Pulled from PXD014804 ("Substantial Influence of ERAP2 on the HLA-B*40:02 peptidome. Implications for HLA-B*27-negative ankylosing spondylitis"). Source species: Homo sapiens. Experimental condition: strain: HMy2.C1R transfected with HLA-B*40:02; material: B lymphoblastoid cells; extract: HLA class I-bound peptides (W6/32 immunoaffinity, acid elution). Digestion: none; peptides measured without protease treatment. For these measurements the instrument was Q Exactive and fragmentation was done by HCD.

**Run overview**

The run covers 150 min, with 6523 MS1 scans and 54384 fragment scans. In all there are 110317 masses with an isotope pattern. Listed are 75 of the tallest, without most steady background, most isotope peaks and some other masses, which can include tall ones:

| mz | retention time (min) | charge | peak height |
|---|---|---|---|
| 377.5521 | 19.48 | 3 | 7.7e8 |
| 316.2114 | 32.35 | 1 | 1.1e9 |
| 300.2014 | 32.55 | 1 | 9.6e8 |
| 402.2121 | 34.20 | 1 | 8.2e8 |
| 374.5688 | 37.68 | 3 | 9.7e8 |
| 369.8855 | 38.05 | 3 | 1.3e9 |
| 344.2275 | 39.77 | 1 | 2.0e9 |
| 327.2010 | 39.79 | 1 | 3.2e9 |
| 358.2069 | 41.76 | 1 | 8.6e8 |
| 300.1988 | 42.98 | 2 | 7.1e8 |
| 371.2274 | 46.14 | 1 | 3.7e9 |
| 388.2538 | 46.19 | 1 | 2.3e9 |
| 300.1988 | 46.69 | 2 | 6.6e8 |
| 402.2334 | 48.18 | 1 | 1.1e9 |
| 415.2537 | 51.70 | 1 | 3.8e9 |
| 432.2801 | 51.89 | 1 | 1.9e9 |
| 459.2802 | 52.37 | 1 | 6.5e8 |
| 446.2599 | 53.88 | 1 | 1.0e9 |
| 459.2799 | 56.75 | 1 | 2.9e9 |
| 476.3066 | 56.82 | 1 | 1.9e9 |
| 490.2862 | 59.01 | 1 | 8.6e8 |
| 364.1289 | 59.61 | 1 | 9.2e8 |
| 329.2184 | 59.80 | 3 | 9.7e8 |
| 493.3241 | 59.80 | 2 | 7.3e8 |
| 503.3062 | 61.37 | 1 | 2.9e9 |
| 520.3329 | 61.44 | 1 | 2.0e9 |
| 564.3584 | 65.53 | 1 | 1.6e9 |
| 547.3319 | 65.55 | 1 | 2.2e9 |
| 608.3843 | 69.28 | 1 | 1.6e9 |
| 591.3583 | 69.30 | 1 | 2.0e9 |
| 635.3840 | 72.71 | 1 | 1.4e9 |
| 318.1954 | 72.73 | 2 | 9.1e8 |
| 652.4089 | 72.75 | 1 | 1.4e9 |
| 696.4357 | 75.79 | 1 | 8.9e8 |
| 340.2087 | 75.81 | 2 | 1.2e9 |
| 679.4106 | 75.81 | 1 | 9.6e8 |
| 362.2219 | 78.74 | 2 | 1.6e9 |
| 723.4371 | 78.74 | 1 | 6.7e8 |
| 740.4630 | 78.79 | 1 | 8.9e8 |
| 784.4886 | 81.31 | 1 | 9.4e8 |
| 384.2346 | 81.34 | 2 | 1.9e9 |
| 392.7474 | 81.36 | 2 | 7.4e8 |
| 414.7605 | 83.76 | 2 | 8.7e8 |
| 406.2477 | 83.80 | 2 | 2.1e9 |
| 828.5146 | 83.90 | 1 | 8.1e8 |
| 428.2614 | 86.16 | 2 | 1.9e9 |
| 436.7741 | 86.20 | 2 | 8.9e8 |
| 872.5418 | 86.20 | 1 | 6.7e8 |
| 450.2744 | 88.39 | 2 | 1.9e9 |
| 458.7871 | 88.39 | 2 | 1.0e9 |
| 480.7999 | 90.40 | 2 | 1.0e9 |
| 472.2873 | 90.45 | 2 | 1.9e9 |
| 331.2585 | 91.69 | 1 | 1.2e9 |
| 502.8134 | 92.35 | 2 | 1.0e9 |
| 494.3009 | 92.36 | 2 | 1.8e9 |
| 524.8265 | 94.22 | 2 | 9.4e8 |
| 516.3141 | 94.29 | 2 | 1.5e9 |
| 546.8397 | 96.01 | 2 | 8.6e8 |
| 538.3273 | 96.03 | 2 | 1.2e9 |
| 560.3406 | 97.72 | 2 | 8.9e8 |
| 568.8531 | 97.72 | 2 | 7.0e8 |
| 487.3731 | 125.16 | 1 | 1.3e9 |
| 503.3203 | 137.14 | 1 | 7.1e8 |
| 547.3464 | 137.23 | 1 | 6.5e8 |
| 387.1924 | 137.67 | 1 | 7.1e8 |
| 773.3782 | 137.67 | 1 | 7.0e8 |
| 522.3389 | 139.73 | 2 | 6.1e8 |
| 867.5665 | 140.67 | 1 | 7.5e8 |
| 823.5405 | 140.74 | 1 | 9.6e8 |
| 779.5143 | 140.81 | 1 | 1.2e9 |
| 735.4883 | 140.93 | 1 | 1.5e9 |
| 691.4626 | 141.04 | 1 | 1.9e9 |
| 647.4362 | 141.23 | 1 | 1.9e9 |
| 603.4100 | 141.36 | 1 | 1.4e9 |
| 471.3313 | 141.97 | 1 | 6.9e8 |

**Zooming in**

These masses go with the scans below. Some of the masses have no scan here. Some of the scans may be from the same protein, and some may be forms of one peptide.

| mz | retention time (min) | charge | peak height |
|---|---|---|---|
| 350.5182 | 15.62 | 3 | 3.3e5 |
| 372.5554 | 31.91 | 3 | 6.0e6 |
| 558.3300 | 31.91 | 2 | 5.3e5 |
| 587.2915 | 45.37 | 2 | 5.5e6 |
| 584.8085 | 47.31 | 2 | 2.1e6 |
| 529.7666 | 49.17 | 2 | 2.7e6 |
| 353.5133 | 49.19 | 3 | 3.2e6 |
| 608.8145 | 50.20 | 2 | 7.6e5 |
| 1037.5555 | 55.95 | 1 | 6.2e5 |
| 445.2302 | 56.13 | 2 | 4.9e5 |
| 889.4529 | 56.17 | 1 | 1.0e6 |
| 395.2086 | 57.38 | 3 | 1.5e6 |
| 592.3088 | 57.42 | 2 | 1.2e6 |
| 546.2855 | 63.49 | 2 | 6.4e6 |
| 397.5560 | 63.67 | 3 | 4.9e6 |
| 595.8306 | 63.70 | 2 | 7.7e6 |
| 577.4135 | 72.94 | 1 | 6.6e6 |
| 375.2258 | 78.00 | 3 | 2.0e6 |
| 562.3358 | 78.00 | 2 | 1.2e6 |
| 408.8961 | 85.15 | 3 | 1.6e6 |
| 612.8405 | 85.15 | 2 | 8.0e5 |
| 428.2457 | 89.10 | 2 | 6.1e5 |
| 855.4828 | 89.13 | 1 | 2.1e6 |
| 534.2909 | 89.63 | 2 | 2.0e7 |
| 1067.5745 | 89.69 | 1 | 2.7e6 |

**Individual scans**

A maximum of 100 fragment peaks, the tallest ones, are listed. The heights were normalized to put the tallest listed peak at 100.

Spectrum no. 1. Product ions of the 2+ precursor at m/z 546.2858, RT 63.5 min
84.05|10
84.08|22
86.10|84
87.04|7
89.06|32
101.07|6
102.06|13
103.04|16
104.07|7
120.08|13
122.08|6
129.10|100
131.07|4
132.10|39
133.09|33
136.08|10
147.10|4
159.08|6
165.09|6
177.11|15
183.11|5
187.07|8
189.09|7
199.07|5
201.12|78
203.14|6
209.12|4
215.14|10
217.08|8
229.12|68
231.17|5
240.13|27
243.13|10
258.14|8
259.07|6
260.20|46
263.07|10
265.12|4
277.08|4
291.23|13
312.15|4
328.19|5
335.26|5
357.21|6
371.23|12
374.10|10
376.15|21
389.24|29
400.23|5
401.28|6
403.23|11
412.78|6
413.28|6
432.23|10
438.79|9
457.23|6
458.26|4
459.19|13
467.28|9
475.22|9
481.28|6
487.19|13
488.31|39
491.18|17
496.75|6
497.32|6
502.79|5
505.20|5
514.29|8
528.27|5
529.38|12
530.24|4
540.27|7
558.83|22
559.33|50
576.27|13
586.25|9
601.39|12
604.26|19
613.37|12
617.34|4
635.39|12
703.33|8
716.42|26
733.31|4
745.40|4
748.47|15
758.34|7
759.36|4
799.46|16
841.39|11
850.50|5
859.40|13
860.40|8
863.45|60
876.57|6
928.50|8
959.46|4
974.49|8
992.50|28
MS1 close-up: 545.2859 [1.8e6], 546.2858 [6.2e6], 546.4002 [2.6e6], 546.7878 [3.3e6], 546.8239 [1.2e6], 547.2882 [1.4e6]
Interpretation: VEM(ox)DIVEKL (confidence 0.99)
Source protein: Kinesin-associated protein 3 (KIFAP3, Q92845)
Identified fragments: immonium E-H2O at 84.05, immonium K-NH3 at 84.08, immonium L/I at 86.10, immonium E at 102.06, y1 at 132.10, a2 at 201.12, b2 at 229.12, int. EK-H2O at 240.13, int. EK at 258.14, int. EM(ox)-H2O at 259.07, y2 at 260.20, int. M(ox)D at 263.07, int. EM(ox) at 277.08, b3-CH4SO at 312.15, int. DIV at 328.19, int. VEK at 357.21, y3-H2O at 371.23, b3 at 376.15, y3 at 389.24, y7-CH4SO++ at 400.23, y7++ at 432.23, int. DIVE at 457.23, int. M(ox)DIV at 475.22, y4 at 488.31, b4 at 491.18, y8++ at 496.75, int. EM(ox)DI at 505.20, parent-CH4SO++ at 514.29, b5-CH4SO at 540.27, a5 at 576.27, b5-H2O at 586.25, y5 at 601.39, b5 at 604.26, b6 at 703.33, y6 at 716.42, y7-CH4SO at 799.46, y7 at 863.45, y8-CH4SO at 928.50, y8-H2O at 974.49, y8 at 992.50

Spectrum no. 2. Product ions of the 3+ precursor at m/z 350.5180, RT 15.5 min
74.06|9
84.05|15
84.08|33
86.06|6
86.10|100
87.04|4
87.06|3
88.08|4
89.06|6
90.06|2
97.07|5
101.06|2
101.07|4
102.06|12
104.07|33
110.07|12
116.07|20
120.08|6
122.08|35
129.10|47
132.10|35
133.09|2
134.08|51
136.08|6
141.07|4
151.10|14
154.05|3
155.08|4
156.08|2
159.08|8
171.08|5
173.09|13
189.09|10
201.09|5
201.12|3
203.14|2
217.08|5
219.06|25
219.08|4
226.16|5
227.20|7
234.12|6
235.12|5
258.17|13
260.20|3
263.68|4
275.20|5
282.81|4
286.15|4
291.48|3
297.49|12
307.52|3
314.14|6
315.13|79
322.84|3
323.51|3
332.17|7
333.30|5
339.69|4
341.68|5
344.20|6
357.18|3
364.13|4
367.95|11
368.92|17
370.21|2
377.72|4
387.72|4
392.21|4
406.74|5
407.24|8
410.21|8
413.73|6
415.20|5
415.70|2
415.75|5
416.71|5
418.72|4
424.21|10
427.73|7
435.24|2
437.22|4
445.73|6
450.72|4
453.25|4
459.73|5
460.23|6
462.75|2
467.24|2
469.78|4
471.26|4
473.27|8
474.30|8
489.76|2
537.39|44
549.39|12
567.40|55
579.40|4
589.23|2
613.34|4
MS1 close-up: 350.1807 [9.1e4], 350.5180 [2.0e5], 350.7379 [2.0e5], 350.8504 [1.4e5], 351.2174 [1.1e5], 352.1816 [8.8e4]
Interpretation: AERQKM(ox)SAL (confidence 0.95)
Source protein: Cingulin (CGN, Q9P2M7)
Identified fragments: immonium E-H2O at 84.05, immonium K-NH3 at 84.08, immonium L/I at 86.10, immonium Q at 101.07, immonium E at 102.06, y1 at 132.10, a2 at 173.09, b2 at 201.09, y2 at 203.14, b4-H2O++ at 234.12, b3 at 357.18, b7-H2O++ at 415.20, b7-NH3++ at 415.70, b7++ at 424.21, b8-H2O++ at 450.72, b8++ at 459.73, b4-H2O at 467.24, y8++ at 489.76, b5 at 613.34

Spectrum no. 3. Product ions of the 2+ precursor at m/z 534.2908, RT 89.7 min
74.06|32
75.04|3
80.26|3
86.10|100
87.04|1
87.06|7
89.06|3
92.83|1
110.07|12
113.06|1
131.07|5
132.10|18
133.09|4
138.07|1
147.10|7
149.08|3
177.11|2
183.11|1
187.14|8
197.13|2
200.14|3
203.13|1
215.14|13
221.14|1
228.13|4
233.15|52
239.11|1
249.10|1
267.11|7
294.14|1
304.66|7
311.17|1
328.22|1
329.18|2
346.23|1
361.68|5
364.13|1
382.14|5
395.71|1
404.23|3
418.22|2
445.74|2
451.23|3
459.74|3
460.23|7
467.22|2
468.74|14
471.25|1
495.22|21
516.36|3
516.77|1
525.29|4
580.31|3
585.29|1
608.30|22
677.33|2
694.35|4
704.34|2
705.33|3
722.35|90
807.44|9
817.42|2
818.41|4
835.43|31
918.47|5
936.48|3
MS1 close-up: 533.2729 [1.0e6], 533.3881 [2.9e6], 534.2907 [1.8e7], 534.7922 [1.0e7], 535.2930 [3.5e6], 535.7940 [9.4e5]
Interpretation: HEDLLNITL (confidence 0.99)
Source protein: Kinesin-associated protein 3 (KIFAP3, Q92845)
Identified fragments: immonium T at 74.06, immonium L/I at 86.10, immonium N at 87.06, immonium H at 110.07, y1 at 132.10, int. LN-CO at 200.14, y2-H2O at 215.14, int. LN at 228.13, y2 at 233.15, a2 at 239.11, b2-H2O at 249.10, b2 at 267.11, b5++ at 304.66, int. NIT-H2O at 311.17, y3-H2O at 328.22, int. NIT at 329.18, y3 at 346.23, b6++ at 361.68, b3-H2O at 364.13, b3 at 382.14, b7++ at 418.22, b8-H2O++ at 459.74, b8-NH3++ at 460.23, a4 at 467.22, b8++ at 468.74, int. EDLL at 471.25, b4 at 495.22, parent-H2O++ at 525.29, a5 at 580.31, b5 at 608.30, a6 at 694.35, b6-H2O at 704.34, b6 at 722.35, a7 at 807.44, b7-H2O at 817.42, b7-NH3 at 818.41, b7 at 835.43, b8-H2O at 918.47, b8 at 936.48

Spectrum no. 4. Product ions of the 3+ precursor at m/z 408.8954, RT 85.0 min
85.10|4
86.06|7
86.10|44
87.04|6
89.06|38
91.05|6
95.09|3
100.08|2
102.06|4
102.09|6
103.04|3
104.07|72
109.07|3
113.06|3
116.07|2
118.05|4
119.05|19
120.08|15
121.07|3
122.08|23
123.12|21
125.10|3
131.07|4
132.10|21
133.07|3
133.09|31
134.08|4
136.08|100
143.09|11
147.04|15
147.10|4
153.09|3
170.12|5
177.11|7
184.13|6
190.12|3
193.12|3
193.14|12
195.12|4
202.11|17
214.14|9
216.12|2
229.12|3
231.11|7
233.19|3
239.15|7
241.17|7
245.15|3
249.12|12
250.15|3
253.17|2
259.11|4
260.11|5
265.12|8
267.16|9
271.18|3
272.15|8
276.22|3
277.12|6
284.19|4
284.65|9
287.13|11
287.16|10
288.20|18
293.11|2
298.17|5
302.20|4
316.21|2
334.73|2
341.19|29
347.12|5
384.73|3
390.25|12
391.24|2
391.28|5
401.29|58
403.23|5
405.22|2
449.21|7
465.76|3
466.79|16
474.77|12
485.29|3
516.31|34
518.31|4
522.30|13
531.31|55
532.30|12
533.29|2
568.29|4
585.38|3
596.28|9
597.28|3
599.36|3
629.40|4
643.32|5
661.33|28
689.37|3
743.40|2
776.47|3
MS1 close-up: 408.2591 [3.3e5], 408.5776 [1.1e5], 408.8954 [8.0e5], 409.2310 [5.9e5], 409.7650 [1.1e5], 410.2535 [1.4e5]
Interpretation: YERFLDIRL (confidence 0.99)
Source protein: CTP synthase 1 (CTPS1, P17812)
Identified fragments: immonium L/I at 86.10, immonium E at 102.06, immonium F at 120.08, y1 at 132.10, immonium Y at 136.08, a2 at 265.12, y2-NH3 at 271.18, y2 at 288.20, b2 at 293.11, y3 at 401.29, b3 at 449.21, y7++ at 466.79, y4 at 516.31, y8-H2O++ at 522.30, y8++ at 531.31, a4 at 568.29, b4 at 596.28, y5 at 629.40, y6 at 776.47

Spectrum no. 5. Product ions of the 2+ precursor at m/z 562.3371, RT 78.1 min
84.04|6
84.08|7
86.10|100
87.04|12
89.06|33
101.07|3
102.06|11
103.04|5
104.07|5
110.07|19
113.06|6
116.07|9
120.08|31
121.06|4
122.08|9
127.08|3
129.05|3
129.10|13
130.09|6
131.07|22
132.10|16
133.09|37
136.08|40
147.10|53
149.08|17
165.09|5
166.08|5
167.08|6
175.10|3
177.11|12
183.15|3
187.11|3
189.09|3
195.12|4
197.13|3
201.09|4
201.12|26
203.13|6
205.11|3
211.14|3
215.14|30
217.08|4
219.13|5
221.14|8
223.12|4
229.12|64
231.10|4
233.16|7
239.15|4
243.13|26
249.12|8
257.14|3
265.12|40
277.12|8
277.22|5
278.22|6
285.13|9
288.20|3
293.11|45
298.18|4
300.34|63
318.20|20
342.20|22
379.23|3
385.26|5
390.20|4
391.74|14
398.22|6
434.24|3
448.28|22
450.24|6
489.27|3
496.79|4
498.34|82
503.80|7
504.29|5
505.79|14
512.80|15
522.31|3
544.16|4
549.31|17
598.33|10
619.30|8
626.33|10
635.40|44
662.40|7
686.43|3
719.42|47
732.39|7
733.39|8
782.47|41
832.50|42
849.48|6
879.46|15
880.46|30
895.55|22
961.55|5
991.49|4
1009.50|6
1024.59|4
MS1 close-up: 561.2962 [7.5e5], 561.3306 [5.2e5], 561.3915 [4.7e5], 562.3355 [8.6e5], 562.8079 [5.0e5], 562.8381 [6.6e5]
Interpretation: VEIFHPLRL (confidence 0.99)
Source protein: Mitochondrial fission regulator 2 (MTFR2, Q6P444)
Identified fragments: immonium E-H2O at 84.04, immonium L/I at 86.10, immonium E at 102.06, immonium H at 110.07, immonium F at 120.08, y1 at 132.10, a2 at 201.12, b2 at 229.12, y2 at 288.20, y5++ at 318.20, b3 at 342.20, int. EIF at 390.20, y6++ at 391.74, int. IFH at 398.22, y7++ at 448.28, b4 at 489.27, b8++ at 496.79, y4 at 498.34, y8-H2O++ at 503.80, y8-NH3++ at 504.29, y8++ at 512.80, a5 at 598.33, b5 at 626.33, y5 at 635.40, y6 at 782.47, y7 at 895.55, y8 at 1024.59
Apparently also in the isolation window: YEIGIVRQF, 2+, precursor 562.81. Ions: b2 at 293.11, y3 at 450.24, y4 at 549.31, y5 at 662.40, y6 at 719.42, y7 at 832.50, y8 at 961.55

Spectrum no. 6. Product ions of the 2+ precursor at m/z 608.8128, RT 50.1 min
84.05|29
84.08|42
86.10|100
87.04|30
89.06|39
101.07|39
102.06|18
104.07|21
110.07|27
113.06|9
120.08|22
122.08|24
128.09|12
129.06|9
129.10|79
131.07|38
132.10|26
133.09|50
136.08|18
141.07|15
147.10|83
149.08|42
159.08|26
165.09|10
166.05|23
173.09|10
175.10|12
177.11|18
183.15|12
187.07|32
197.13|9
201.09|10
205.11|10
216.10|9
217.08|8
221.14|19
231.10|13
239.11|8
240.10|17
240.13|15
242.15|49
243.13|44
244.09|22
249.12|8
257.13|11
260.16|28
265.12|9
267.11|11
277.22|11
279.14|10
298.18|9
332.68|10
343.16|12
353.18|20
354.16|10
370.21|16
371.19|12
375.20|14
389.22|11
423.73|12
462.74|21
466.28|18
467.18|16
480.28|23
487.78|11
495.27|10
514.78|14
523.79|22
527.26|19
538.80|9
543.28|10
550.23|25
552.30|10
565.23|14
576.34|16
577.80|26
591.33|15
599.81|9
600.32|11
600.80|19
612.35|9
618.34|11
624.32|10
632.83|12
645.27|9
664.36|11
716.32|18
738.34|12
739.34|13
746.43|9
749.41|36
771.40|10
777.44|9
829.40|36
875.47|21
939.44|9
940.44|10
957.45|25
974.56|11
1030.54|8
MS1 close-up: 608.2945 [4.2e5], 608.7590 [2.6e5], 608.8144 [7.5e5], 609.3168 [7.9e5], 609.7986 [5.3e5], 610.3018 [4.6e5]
Interpretation: GEDSKQALQQL (confidence 0.99)
Source protein: Cingulin (CGN, Q9P2M7)
Identified fragments: immonium E-H2O at 84.05, immonium K-NH3 at 84.08, immonium L/I at 86.10, immonium Q at 101.07, immonium E at 102.06, y1 at 132.10, a2 at 159.08, b2 at 187.07, y2-H2O at 242.15, y2-NH3 at 243.13, y2 at 260.16, y3-H2O at 370.21, y3-NH3 at 371.19, parent-H2O++ at 599.81, parent-H2O++ M+1 at 600.32, b6 at 645.27, b7 at 716.32, b8 at 829.40, b9-H2O at 939.44, b9-NH3 at 940.44, b9 at 957.45, y9 at 1030.54

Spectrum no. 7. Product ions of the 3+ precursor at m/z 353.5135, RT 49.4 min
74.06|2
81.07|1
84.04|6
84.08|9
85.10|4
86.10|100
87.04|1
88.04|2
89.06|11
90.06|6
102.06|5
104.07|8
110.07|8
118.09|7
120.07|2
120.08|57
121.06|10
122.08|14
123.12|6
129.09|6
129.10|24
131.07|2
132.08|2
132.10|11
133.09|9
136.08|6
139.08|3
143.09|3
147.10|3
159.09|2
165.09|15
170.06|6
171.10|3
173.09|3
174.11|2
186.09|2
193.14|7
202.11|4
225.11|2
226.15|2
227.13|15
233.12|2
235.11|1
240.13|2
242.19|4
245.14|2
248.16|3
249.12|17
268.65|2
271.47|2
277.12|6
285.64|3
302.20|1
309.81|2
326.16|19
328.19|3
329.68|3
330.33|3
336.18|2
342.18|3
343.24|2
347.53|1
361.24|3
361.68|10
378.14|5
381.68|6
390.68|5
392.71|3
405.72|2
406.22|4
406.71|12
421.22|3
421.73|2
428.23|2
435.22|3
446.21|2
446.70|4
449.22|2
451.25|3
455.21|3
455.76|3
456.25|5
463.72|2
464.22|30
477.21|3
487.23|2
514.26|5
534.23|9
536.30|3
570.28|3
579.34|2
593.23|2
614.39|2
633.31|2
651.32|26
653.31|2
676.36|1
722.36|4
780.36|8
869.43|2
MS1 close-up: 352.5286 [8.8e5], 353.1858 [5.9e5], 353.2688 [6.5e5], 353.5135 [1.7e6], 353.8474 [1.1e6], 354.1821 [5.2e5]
Interpretation: FEHRIEDL (confidence 0.95)
Source protein: GRIP and coiled-coil domain-containing protein 2 (GCC2, Q8IWJ2)
Identified fragments: immonium E-H2O at 84.04, immonium L/I at 86.10, immonium D at 88.04, immonium E at 102.06, immonium H at 110.07, immonium F at 120.08, y1 at 132.10, a2 at 249.12, b2 at 277.12, b4++ at 285.64, b5++ at 342.18, b6++ at 406.71, b7++ at 464.22, int. RIED at 514.26, int. EHRI at 536.30, b4 at 570.28

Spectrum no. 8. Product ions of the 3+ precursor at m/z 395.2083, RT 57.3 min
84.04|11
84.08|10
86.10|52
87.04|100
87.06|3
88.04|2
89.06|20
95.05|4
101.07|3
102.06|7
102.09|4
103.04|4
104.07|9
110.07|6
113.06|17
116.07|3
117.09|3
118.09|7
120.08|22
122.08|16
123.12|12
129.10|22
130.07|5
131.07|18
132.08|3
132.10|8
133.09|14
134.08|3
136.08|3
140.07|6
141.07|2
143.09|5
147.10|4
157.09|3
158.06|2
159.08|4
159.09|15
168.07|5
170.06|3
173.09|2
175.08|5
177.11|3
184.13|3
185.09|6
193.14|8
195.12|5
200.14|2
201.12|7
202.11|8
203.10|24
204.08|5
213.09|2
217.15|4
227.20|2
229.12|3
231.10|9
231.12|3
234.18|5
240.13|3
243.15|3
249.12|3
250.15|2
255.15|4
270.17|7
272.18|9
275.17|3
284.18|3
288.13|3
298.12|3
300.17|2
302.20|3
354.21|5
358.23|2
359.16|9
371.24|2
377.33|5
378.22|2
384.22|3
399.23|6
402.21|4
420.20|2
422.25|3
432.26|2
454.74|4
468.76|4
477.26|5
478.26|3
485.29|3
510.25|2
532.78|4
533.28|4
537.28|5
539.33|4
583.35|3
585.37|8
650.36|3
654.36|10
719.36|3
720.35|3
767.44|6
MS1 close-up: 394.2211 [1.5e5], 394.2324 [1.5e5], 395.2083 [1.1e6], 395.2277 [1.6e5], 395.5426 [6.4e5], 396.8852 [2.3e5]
Interpretation: TEWLDGKHVV (confidence 0.99)
Source protein: Peptidyl-prolyl cis-trans isomerase A (PPIA, P62937)
Identified fragments: immonium E-H2O at 84.04, immonium K-NH3 at 84.08, immonium L/I at 86.10, immonium D at 88.04, immonium E at 102.06, immonium H at 110.07, y1 at 118.09, immonium W at 159.09, a2 at 203.10, b2-H2O at 213.09, y2 at 217.15, b2 at 231.10, y5++ at 270.17, y3 at 354.21, y7++ at 384.22, int. GKHV at 422.25, y8-NH3++ at 468.76, y8++ at 477.26, y9-H2O++ at 532.78, y9-H2O++ M+1 at 533.28, y5 at 539.33, y6 at 654.36, y7 at 767.44

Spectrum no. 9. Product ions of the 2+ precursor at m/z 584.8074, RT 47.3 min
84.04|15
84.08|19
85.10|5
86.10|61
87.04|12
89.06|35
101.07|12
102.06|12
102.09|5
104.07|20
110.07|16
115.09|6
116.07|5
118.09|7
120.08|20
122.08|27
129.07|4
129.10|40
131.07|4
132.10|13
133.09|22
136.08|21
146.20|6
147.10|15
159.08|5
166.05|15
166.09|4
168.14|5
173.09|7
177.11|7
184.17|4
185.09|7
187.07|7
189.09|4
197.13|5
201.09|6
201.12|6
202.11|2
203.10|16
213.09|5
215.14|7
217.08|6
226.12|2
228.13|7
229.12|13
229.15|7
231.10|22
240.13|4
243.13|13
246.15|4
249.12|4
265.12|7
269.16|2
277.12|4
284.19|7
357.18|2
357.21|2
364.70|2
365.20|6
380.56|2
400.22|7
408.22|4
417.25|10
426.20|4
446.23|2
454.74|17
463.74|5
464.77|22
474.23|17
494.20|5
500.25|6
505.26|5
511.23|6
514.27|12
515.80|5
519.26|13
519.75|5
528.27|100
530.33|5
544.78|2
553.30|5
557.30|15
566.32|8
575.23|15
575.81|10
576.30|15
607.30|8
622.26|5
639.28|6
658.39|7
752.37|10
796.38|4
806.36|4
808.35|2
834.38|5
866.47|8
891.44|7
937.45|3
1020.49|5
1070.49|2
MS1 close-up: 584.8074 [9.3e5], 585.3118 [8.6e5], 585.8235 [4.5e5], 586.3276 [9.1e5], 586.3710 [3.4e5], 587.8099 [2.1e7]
Interpretation: (pyro)-QENRQIREL (confidence 0.95)
Source protein: FGFR1 oncogene partner 2 (FGFR1OP2, Q9NVK5)
Identified fragments: a1 at 84.04, immonium L/I at 86.10, immonium Q at 101.07, immonium E at 102.06, y1 at 132.10, a2 at 213.09, y2-H2O at 243.13, y3-NH3 at 400.22, y3 at 417.25, b7-NH3++ at 446.23, b7++ at 454.74, y7++ at 464.77, b4-NH3 at 494.20, b4 at 511.23, b8++ at 519.26, y4 at 530.33, parent-NH3++ at 576.30, b5-NH3 at 622.26, b5 at 639.28, y5 at 658.39, b6 at 752.37, b7-NH3 at 891.44, b8-NH3 at 1020.49

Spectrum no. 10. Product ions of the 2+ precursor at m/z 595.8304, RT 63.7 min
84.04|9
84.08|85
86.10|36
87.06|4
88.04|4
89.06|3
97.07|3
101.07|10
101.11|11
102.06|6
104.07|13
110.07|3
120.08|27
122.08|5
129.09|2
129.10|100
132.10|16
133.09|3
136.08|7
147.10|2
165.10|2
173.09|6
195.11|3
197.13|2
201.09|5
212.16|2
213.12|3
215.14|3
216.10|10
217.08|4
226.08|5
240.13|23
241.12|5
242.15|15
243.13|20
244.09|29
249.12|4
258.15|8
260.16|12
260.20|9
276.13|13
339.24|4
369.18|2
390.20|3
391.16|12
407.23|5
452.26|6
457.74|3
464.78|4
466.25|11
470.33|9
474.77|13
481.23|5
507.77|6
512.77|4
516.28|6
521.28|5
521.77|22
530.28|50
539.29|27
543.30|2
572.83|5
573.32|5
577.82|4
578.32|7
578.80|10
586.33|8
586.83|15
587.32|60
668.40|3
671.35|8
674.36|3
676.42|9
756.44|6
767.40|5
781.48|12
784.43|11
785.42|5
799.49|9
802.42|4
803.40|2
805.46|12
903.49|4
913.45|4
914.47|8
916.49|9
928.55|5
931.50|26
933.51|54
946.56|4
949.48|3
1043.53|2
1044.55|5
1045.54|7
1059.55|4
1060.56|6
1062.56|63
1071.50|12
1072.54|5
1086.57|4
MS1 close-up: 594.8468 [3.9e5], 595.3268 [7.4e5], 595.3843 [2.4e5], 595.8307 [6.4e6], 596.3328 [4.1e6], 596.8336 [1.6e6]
Interpretation: KEQERIFQL (confidence 0.99)
Source protein: FGFR1 oncogene partner 2 (FGFR1OP2, Q9NVK5)
Identified fragments: immonium E-H2O at 84.04, immonium K-NH3 at 84.08, immonium L/I at 86.10, immonium Q at 101.07, a1 at 101.11, immonium E at 102.06, immonium F at 120.08, y1 at 132.10, b2-H2O at 240.13, b2-NH3 at 241.12, y2-H2O at 242.15, y2-NH3 at 243.13, b4-H2O++ at 249.12, b2 at 258.15, y2 at 260.16, int. FQ at 276.13, b3-NH3 at 369.18, y3-NH3 at 390.20, y3 at 407.23, b7-NH3++ at 457.74, b7++ at 466.25, b8-H2O++ at 521.28, b8-NH3++ at 521.77, b8++ at 530.28, parent-H2O++ at 586.83, parent-NH3++ at 587.32, b5 at 671.35, y5 at 676.42, a6 at 756.44, b6 at 784.43, y6 at 805.46, b7-NH3 at 914.47, y7-NH3 at 916.49, b7 at 931.50, y7 at 933.51, y8-H2O at 1044.55, y8-NH3 at 1045.54, b8 at 1059.55, y8 at 1062.56

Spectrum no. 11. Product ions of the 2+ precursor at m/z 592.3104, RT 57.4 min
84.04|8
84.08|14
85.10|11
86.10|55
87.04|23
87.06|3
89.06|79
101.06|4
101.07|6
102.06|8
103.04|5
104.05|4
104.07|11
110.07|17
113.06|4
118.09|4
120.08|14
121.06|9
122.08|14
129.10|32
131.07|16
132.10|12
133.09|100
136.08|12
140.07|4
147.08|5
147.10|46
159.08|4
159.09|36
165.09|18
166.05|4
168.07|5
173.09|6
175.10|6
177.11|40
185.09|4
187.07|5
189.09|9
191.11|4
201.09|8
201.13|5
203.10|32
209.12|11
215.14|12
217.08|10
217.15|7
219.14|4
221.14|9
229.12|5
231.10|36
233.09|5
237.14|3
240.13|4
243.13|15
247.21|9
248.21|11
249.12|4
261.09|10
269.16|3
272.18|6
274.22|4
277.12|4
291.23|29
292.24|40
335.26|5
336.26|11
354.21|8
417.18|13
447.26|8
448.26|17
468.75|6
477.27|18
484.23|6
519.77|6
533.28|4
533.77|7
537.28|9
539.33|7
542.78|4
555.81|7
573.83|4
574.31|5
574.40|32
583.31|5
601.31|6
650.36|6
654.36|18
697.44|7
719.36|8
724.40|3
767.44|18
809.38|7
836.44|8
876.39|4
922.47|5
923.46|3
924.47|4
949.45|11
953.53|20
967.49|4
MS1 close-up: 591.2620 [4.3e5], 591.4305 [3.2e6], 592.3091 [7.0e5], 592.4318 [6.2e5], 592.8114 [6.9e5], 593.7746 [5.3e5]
Same neutral mass as scan 8, at another charge and at about the same time. The peaks in common include scan 8's b2, y1, y2, y3, y5, y6, y7 and y8++.
Interpretation: TEWLDGKHVV (confidence 0.99)
Source protein: Peptidyl-prolyl cis-trans isomerase A (PPIA, P62937)
Identified fragments: immonium E-H2O at 84.04, immonium K-NH3 at 84.08, immonium L/I at 86.10, immonium E at 102.06, immonium H at 110.07, y1 at 118.09, immonium W at 159.09, a2 at 203.10, y2 at 217.15, b2 at 231.10, y3 at 354.21, b3 at 417.18, y8-NH3++ at 468.75, y8++ at 477.27, b8++ at 484.23, b9++ at 533.77, y5 at 539.33, parent-H2O++ at 583.31, y6 at 654.36, y7 at 767.44, b8-H2O at 949.45, y8 at 953.53

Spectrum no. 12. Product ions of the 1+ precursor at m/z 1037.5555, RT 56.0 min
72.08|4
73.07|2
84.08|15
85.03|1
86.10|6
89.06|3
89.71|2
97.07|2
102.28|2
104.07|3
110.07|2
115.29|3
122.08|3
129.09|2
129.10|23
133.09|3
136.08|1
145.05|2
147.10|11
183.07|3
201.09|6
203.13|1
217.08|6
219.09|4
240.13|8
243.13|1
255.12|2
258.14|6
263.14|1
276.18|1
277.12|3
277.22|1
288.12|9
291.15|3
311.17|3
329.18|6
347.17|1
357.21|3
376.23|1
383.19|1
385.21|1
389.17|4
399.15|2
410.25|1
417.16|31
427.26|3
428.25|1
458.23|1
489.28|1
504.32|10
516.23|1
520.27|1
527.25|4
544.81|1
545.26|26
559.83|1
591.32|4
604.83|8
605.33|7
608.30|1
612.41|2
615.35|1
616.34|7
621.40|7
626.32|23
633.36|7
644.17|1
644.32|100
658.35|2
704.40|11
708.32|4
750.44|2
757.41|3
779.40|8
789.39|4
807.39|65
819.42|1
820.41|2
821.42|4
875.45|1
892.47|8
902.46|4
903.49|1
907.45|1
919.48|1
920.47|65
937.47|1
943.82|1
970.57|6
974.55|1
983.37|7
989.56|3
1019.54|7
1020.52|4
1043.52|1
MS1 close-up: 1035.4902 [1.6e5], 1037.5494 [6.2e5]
Interpretation: SEAEKVYIV (confidence 0.99)
Source protein: Exosome complex component RRP42 (EXOSC7, Q15024)
Identified fragments: immonium V at 72.08, immonium K-NH3 at 84.08, immonium L/I at 86.10, immonium Y at 136.08, b2 at 217.08, int. EK-H2O at 240.13, int. EK at 258.14, int. VY at 263.14, b3 at 288.12, int. AEK-H2O at 311.17, int. AEK at 329.18, int. EKV at 357.21, y3-H2O at 376.23, a4 at 389.17, b4-H2O at 399.15, b4 at 417.16, int. AEKV at 428.25, int. EAEK at 458.23, int. KVYI at 504.32, int. EKVY at 520.27, b5 at 545.26, y5 at 621.40, b6-H2O at 626.32, b6 at 644.32, y6 at 750.44, a7 at 779.40, b7 at 807.39, a8 at 892.47, b8-H2O at 902.46, b8 at 920.47, parent-H2O at 1019.54, parent-NH3 at 1020.52

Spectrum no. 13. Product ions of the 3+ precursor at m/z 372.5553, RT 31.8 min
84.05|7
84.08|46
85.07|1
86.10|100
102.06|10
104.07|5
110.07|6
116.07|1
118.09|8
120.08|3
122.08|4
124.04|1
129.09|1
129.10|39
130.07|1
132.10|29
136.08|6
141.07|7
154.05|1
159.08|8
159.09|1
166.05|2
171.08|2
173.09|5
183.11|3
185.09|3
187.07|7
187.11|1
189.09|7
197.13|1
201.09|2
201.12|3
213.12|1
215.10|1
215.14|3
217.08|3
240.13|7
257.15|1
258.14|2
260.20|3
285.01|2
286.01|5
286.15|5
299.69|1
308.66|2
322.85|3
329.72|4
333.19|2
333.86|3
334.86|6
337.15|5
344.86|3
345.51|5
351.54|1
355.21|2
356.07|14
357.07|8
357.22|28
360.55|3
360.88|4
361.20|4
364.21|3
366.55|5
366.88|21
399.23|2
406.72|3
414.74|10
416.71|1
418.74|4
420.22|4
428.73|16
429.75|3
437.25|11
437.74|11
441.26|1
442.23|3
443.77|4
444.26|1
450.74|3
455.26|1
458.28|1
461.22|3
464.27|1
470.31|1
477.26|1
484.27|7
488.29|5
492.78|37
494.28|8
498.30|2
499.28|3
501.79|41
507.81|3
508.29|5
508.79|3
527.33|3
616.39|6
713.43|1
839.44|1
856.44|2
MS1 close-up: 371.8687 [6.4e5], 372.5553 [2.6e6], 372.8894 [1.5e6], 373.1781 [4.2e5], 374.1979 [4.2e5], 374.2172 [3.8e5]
Interpretation: KEAELREKL (confidence 0.90)
Source protein: GRIP and coiled-coil domain-containing protein 2 (GCC2, Q8IWJ2)
Identified fragments: immonium E-H2O at 84.05, immonium K-NH3 at 84.08, immonium L/I at 86.10, immonium E at 102.06, y1 at 132.10, b2-H2O at 240.13, b2 at 258.14, y2 at 260.20, y5++ at 329.72, b6-H2O++ at 355.21, b6++ at 364.21, parent-H2O+++ at 366.55, parent-NH3+++ at 366.88, int. ELR at 399.23, b7-NH3++ at 420.22, b7++ at 428.73, y7++ at 429.75, b8-NH3++ at 484.27, b8++ at 492.78, y8++ at 494.28, y4-H2O at 527.33, b7-NH3 at 839.44, b7 at 856.44

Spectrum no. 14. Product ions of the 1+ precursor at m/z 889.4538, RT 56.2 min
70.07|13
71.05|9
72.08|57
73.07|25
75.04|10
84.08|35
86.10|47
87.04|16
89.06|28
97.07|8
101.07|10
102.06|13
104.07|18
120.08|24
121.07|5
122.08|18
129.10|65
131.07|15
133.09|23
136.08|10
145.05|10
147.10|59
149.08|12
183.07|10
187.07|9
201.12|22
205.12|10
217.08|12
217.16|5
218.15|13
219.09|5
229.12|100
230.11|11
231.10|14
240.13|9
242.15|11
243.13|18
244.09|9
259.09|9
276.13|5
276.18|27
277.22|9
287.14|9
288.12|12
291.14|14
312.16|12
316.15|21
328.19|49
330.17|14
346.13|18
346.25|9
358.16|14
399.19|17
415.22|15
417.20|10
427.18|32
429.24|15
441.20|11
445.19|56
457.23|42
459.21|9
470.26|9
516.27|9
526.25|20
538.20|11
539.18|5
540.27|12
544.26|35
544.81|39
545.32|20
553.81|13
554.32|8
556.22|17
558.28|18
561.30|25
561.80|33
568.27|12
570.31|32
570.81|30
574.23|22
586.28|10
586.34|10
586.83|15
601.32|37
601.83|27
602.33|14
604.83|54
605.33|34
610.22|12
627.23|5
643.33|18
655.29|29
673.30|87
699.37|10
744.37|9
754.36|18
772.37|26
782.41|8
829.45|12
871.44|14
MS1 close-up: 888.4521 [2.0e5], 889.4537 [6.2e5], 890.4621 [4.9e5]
Interpretation: VEVETDVV (confidence 0.95)
Source protein: Exosome complex component RRP42 (EXOSC7, Q15024)
Identified fragments: immonium V at 72.08, immonium E at 102.06, a2 at 201.12, y2 at 217.16, b2 at 229.12, int. VET-H2O at 312.16, int. TDV at 316.15, b3 at 328.19, int. VET at 330.17, int. ETD at 346.13, int. EVE at 358.16, y4-H2O at 415.22, a4 at 429.24, int. VETD at 445.19, b4 at 457.23, int. EVET at 459.21, b5-H2O at 540.27, y5-H2O at 544.26, b5 at 558.28, y6-H2O at 643.33, b6-H2O at 655.29, b6 at 673.30, b7-H2O at 754.36, b7 at 772.37, parent-H2O at 871.44

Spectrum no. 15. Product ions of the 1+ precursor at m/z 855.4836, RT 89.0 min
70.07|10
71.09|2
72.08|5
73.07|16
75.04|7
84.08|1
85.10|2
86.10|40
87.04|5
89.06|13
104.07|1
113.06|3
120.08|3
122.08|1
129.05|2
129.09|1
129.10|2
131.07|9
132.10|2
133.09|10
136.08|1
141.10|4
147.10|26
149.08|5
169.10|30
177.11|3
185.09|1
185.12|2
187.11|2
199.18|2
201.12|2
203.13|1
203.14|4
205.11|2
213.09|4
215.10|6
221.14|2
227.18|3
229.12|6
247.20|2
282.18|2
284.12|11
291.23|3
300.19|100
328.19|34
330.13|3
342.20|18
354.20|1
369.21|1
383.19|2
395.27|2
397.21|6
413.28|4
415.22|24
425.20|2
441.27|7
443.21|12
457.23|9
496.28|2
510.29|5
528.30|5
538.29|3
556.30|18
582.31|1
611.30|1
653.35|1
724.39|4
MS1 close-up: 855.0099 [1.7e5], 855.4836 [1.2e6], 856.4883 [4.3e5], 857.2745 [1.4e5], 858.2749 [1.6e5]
Interpretation: VDILDPAL (confidence 0.99)
Source protein: 26S proteasome regulatory subunit 6A (PSMC3, P17980)
Identified fragments: immonium P at 70.07, immonium V at 72.08, immonium L/I at 86.10, y1 at 132.10, int. PA-CO at 141.10, int. PA at 169.10, int. DP-CO at 185.09, a2 at 187.11, int. IL-CO at 199.18, int. DI-CO at 201.12, int. DP at 213.09, b2 at 215.10, int. IL at 227.18, int. DI at 229.12, y3-H2O at 282.18, int. DPA at 284.12, y3 at 300.19, b3 at 328.19, int. DIL at 342.20, y4-H2O at 397.21, a4 at 413.28, y4 at 415.22, b4 at 441.27, int. DILD at 457.23, y5-H2O at 510.29, y5 at 528.30, b5-H2O at 538.29, b5 at 556.30, b6 at 653.35, b7 at 724.39

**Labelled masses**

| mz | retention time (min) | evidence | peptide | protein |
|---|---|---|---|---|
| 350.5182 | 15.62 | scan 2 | AERQKM(ox)SAL | CGN |
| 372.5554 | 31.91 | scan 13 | KEAELREKL | GCC2 |
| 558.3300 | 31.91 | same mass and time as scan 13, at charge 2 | KEAELREKL | GCC2 |
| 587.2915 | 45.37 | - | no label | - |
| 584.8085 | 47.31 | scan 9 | (pyro)-QENRQIREL | FGFR1OP2 |
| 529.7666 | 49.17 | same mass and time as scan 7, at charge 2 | FEHRIEDL | GCC2 |
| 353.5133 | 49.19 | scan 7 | FEHRIEDL | GCC2 |
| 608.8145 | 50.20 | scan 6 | GEDSKQALQQL | CGN |
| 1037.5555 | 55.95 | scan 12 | SEAEKVYIV | EXOSC7 |
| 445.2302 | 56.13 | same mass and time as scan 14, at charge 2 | VEVETDVV | EXOSC7 |
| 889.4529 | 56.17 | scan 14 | VEVETDVV | EXOSC7 |
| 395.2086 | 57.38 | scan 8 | TEWLDGKHVV | PPIA |
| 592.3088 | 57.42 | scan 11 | TEWLDGKHVV | PPIA |
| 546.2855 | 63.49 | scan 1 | VEM(ox)DIVEKL | KIFAP3 |
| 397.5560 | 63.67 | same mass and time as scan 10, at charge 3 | KEQERIFQL | FGFR1OP2 |
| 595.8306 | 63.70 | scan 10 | KEQERIFQL | FGFR1OP2 |
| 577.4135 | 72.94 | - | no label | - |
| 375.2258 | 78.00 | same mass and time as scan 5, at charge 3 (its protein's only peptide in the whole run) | VEIFHPLRL | MTFR2 (rests on one peptide) |
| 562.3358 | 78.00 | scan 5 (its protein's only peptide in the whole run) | VEIFHPLRL | MTFR2 (rests on one peptide) |
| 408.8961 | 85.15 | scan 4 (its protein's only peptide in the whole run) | YERFLDIRL | CTPS1 (rests on one peptide) |
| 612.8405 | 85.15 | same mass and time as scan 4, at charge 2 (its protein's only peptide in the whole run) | YERFLDIRL | CTPS1 (rests on one peptide) |
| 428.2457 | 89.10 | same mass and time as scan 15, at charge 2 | VDILDPAL | PSMC3 |
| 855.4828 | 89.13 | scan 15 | VDILDPAL | PSMC3 |
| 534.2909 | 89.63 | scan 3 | HEDLLNITL | KIFAP3 |
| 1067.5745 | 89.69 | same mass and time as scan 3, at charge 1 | HEDLLNITL | KIFAP3 |

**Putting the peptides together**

- Scans 1 and 3: 2 peptides of Kinesin-associated protein 3 (KIFAP3, Q92845). These scans cover residues 341-349 and 357-365 of its 792 residues.
- Scans 2 and 6: 2 peptides of Cingulin (CGN, Q9P2M7). These scans cover residues 545-553 and 862-872 of its 1203 residues.
- Scans 7 and 13: 2 peptides of GRIP and coiled-coil domain-containing protein 2 (GCC2, Q8IWJ2). These scans cover residues 1043-1050 and 1403-1411 of its 1684 residues.
- Scans 9 and 10: 2 peptides of FGFR1 oncogene partner 2 (FGFR1OP2, Q9NVK5). These scans cover residues 71-79 and 199-207 of its 253 residues.
- Scans 12 and 14: 2 peptides of Exosome complex component RRP42 (EXOSC7, Q15024). These scans cover residues 7-15 and 35-42 of its 291 residues.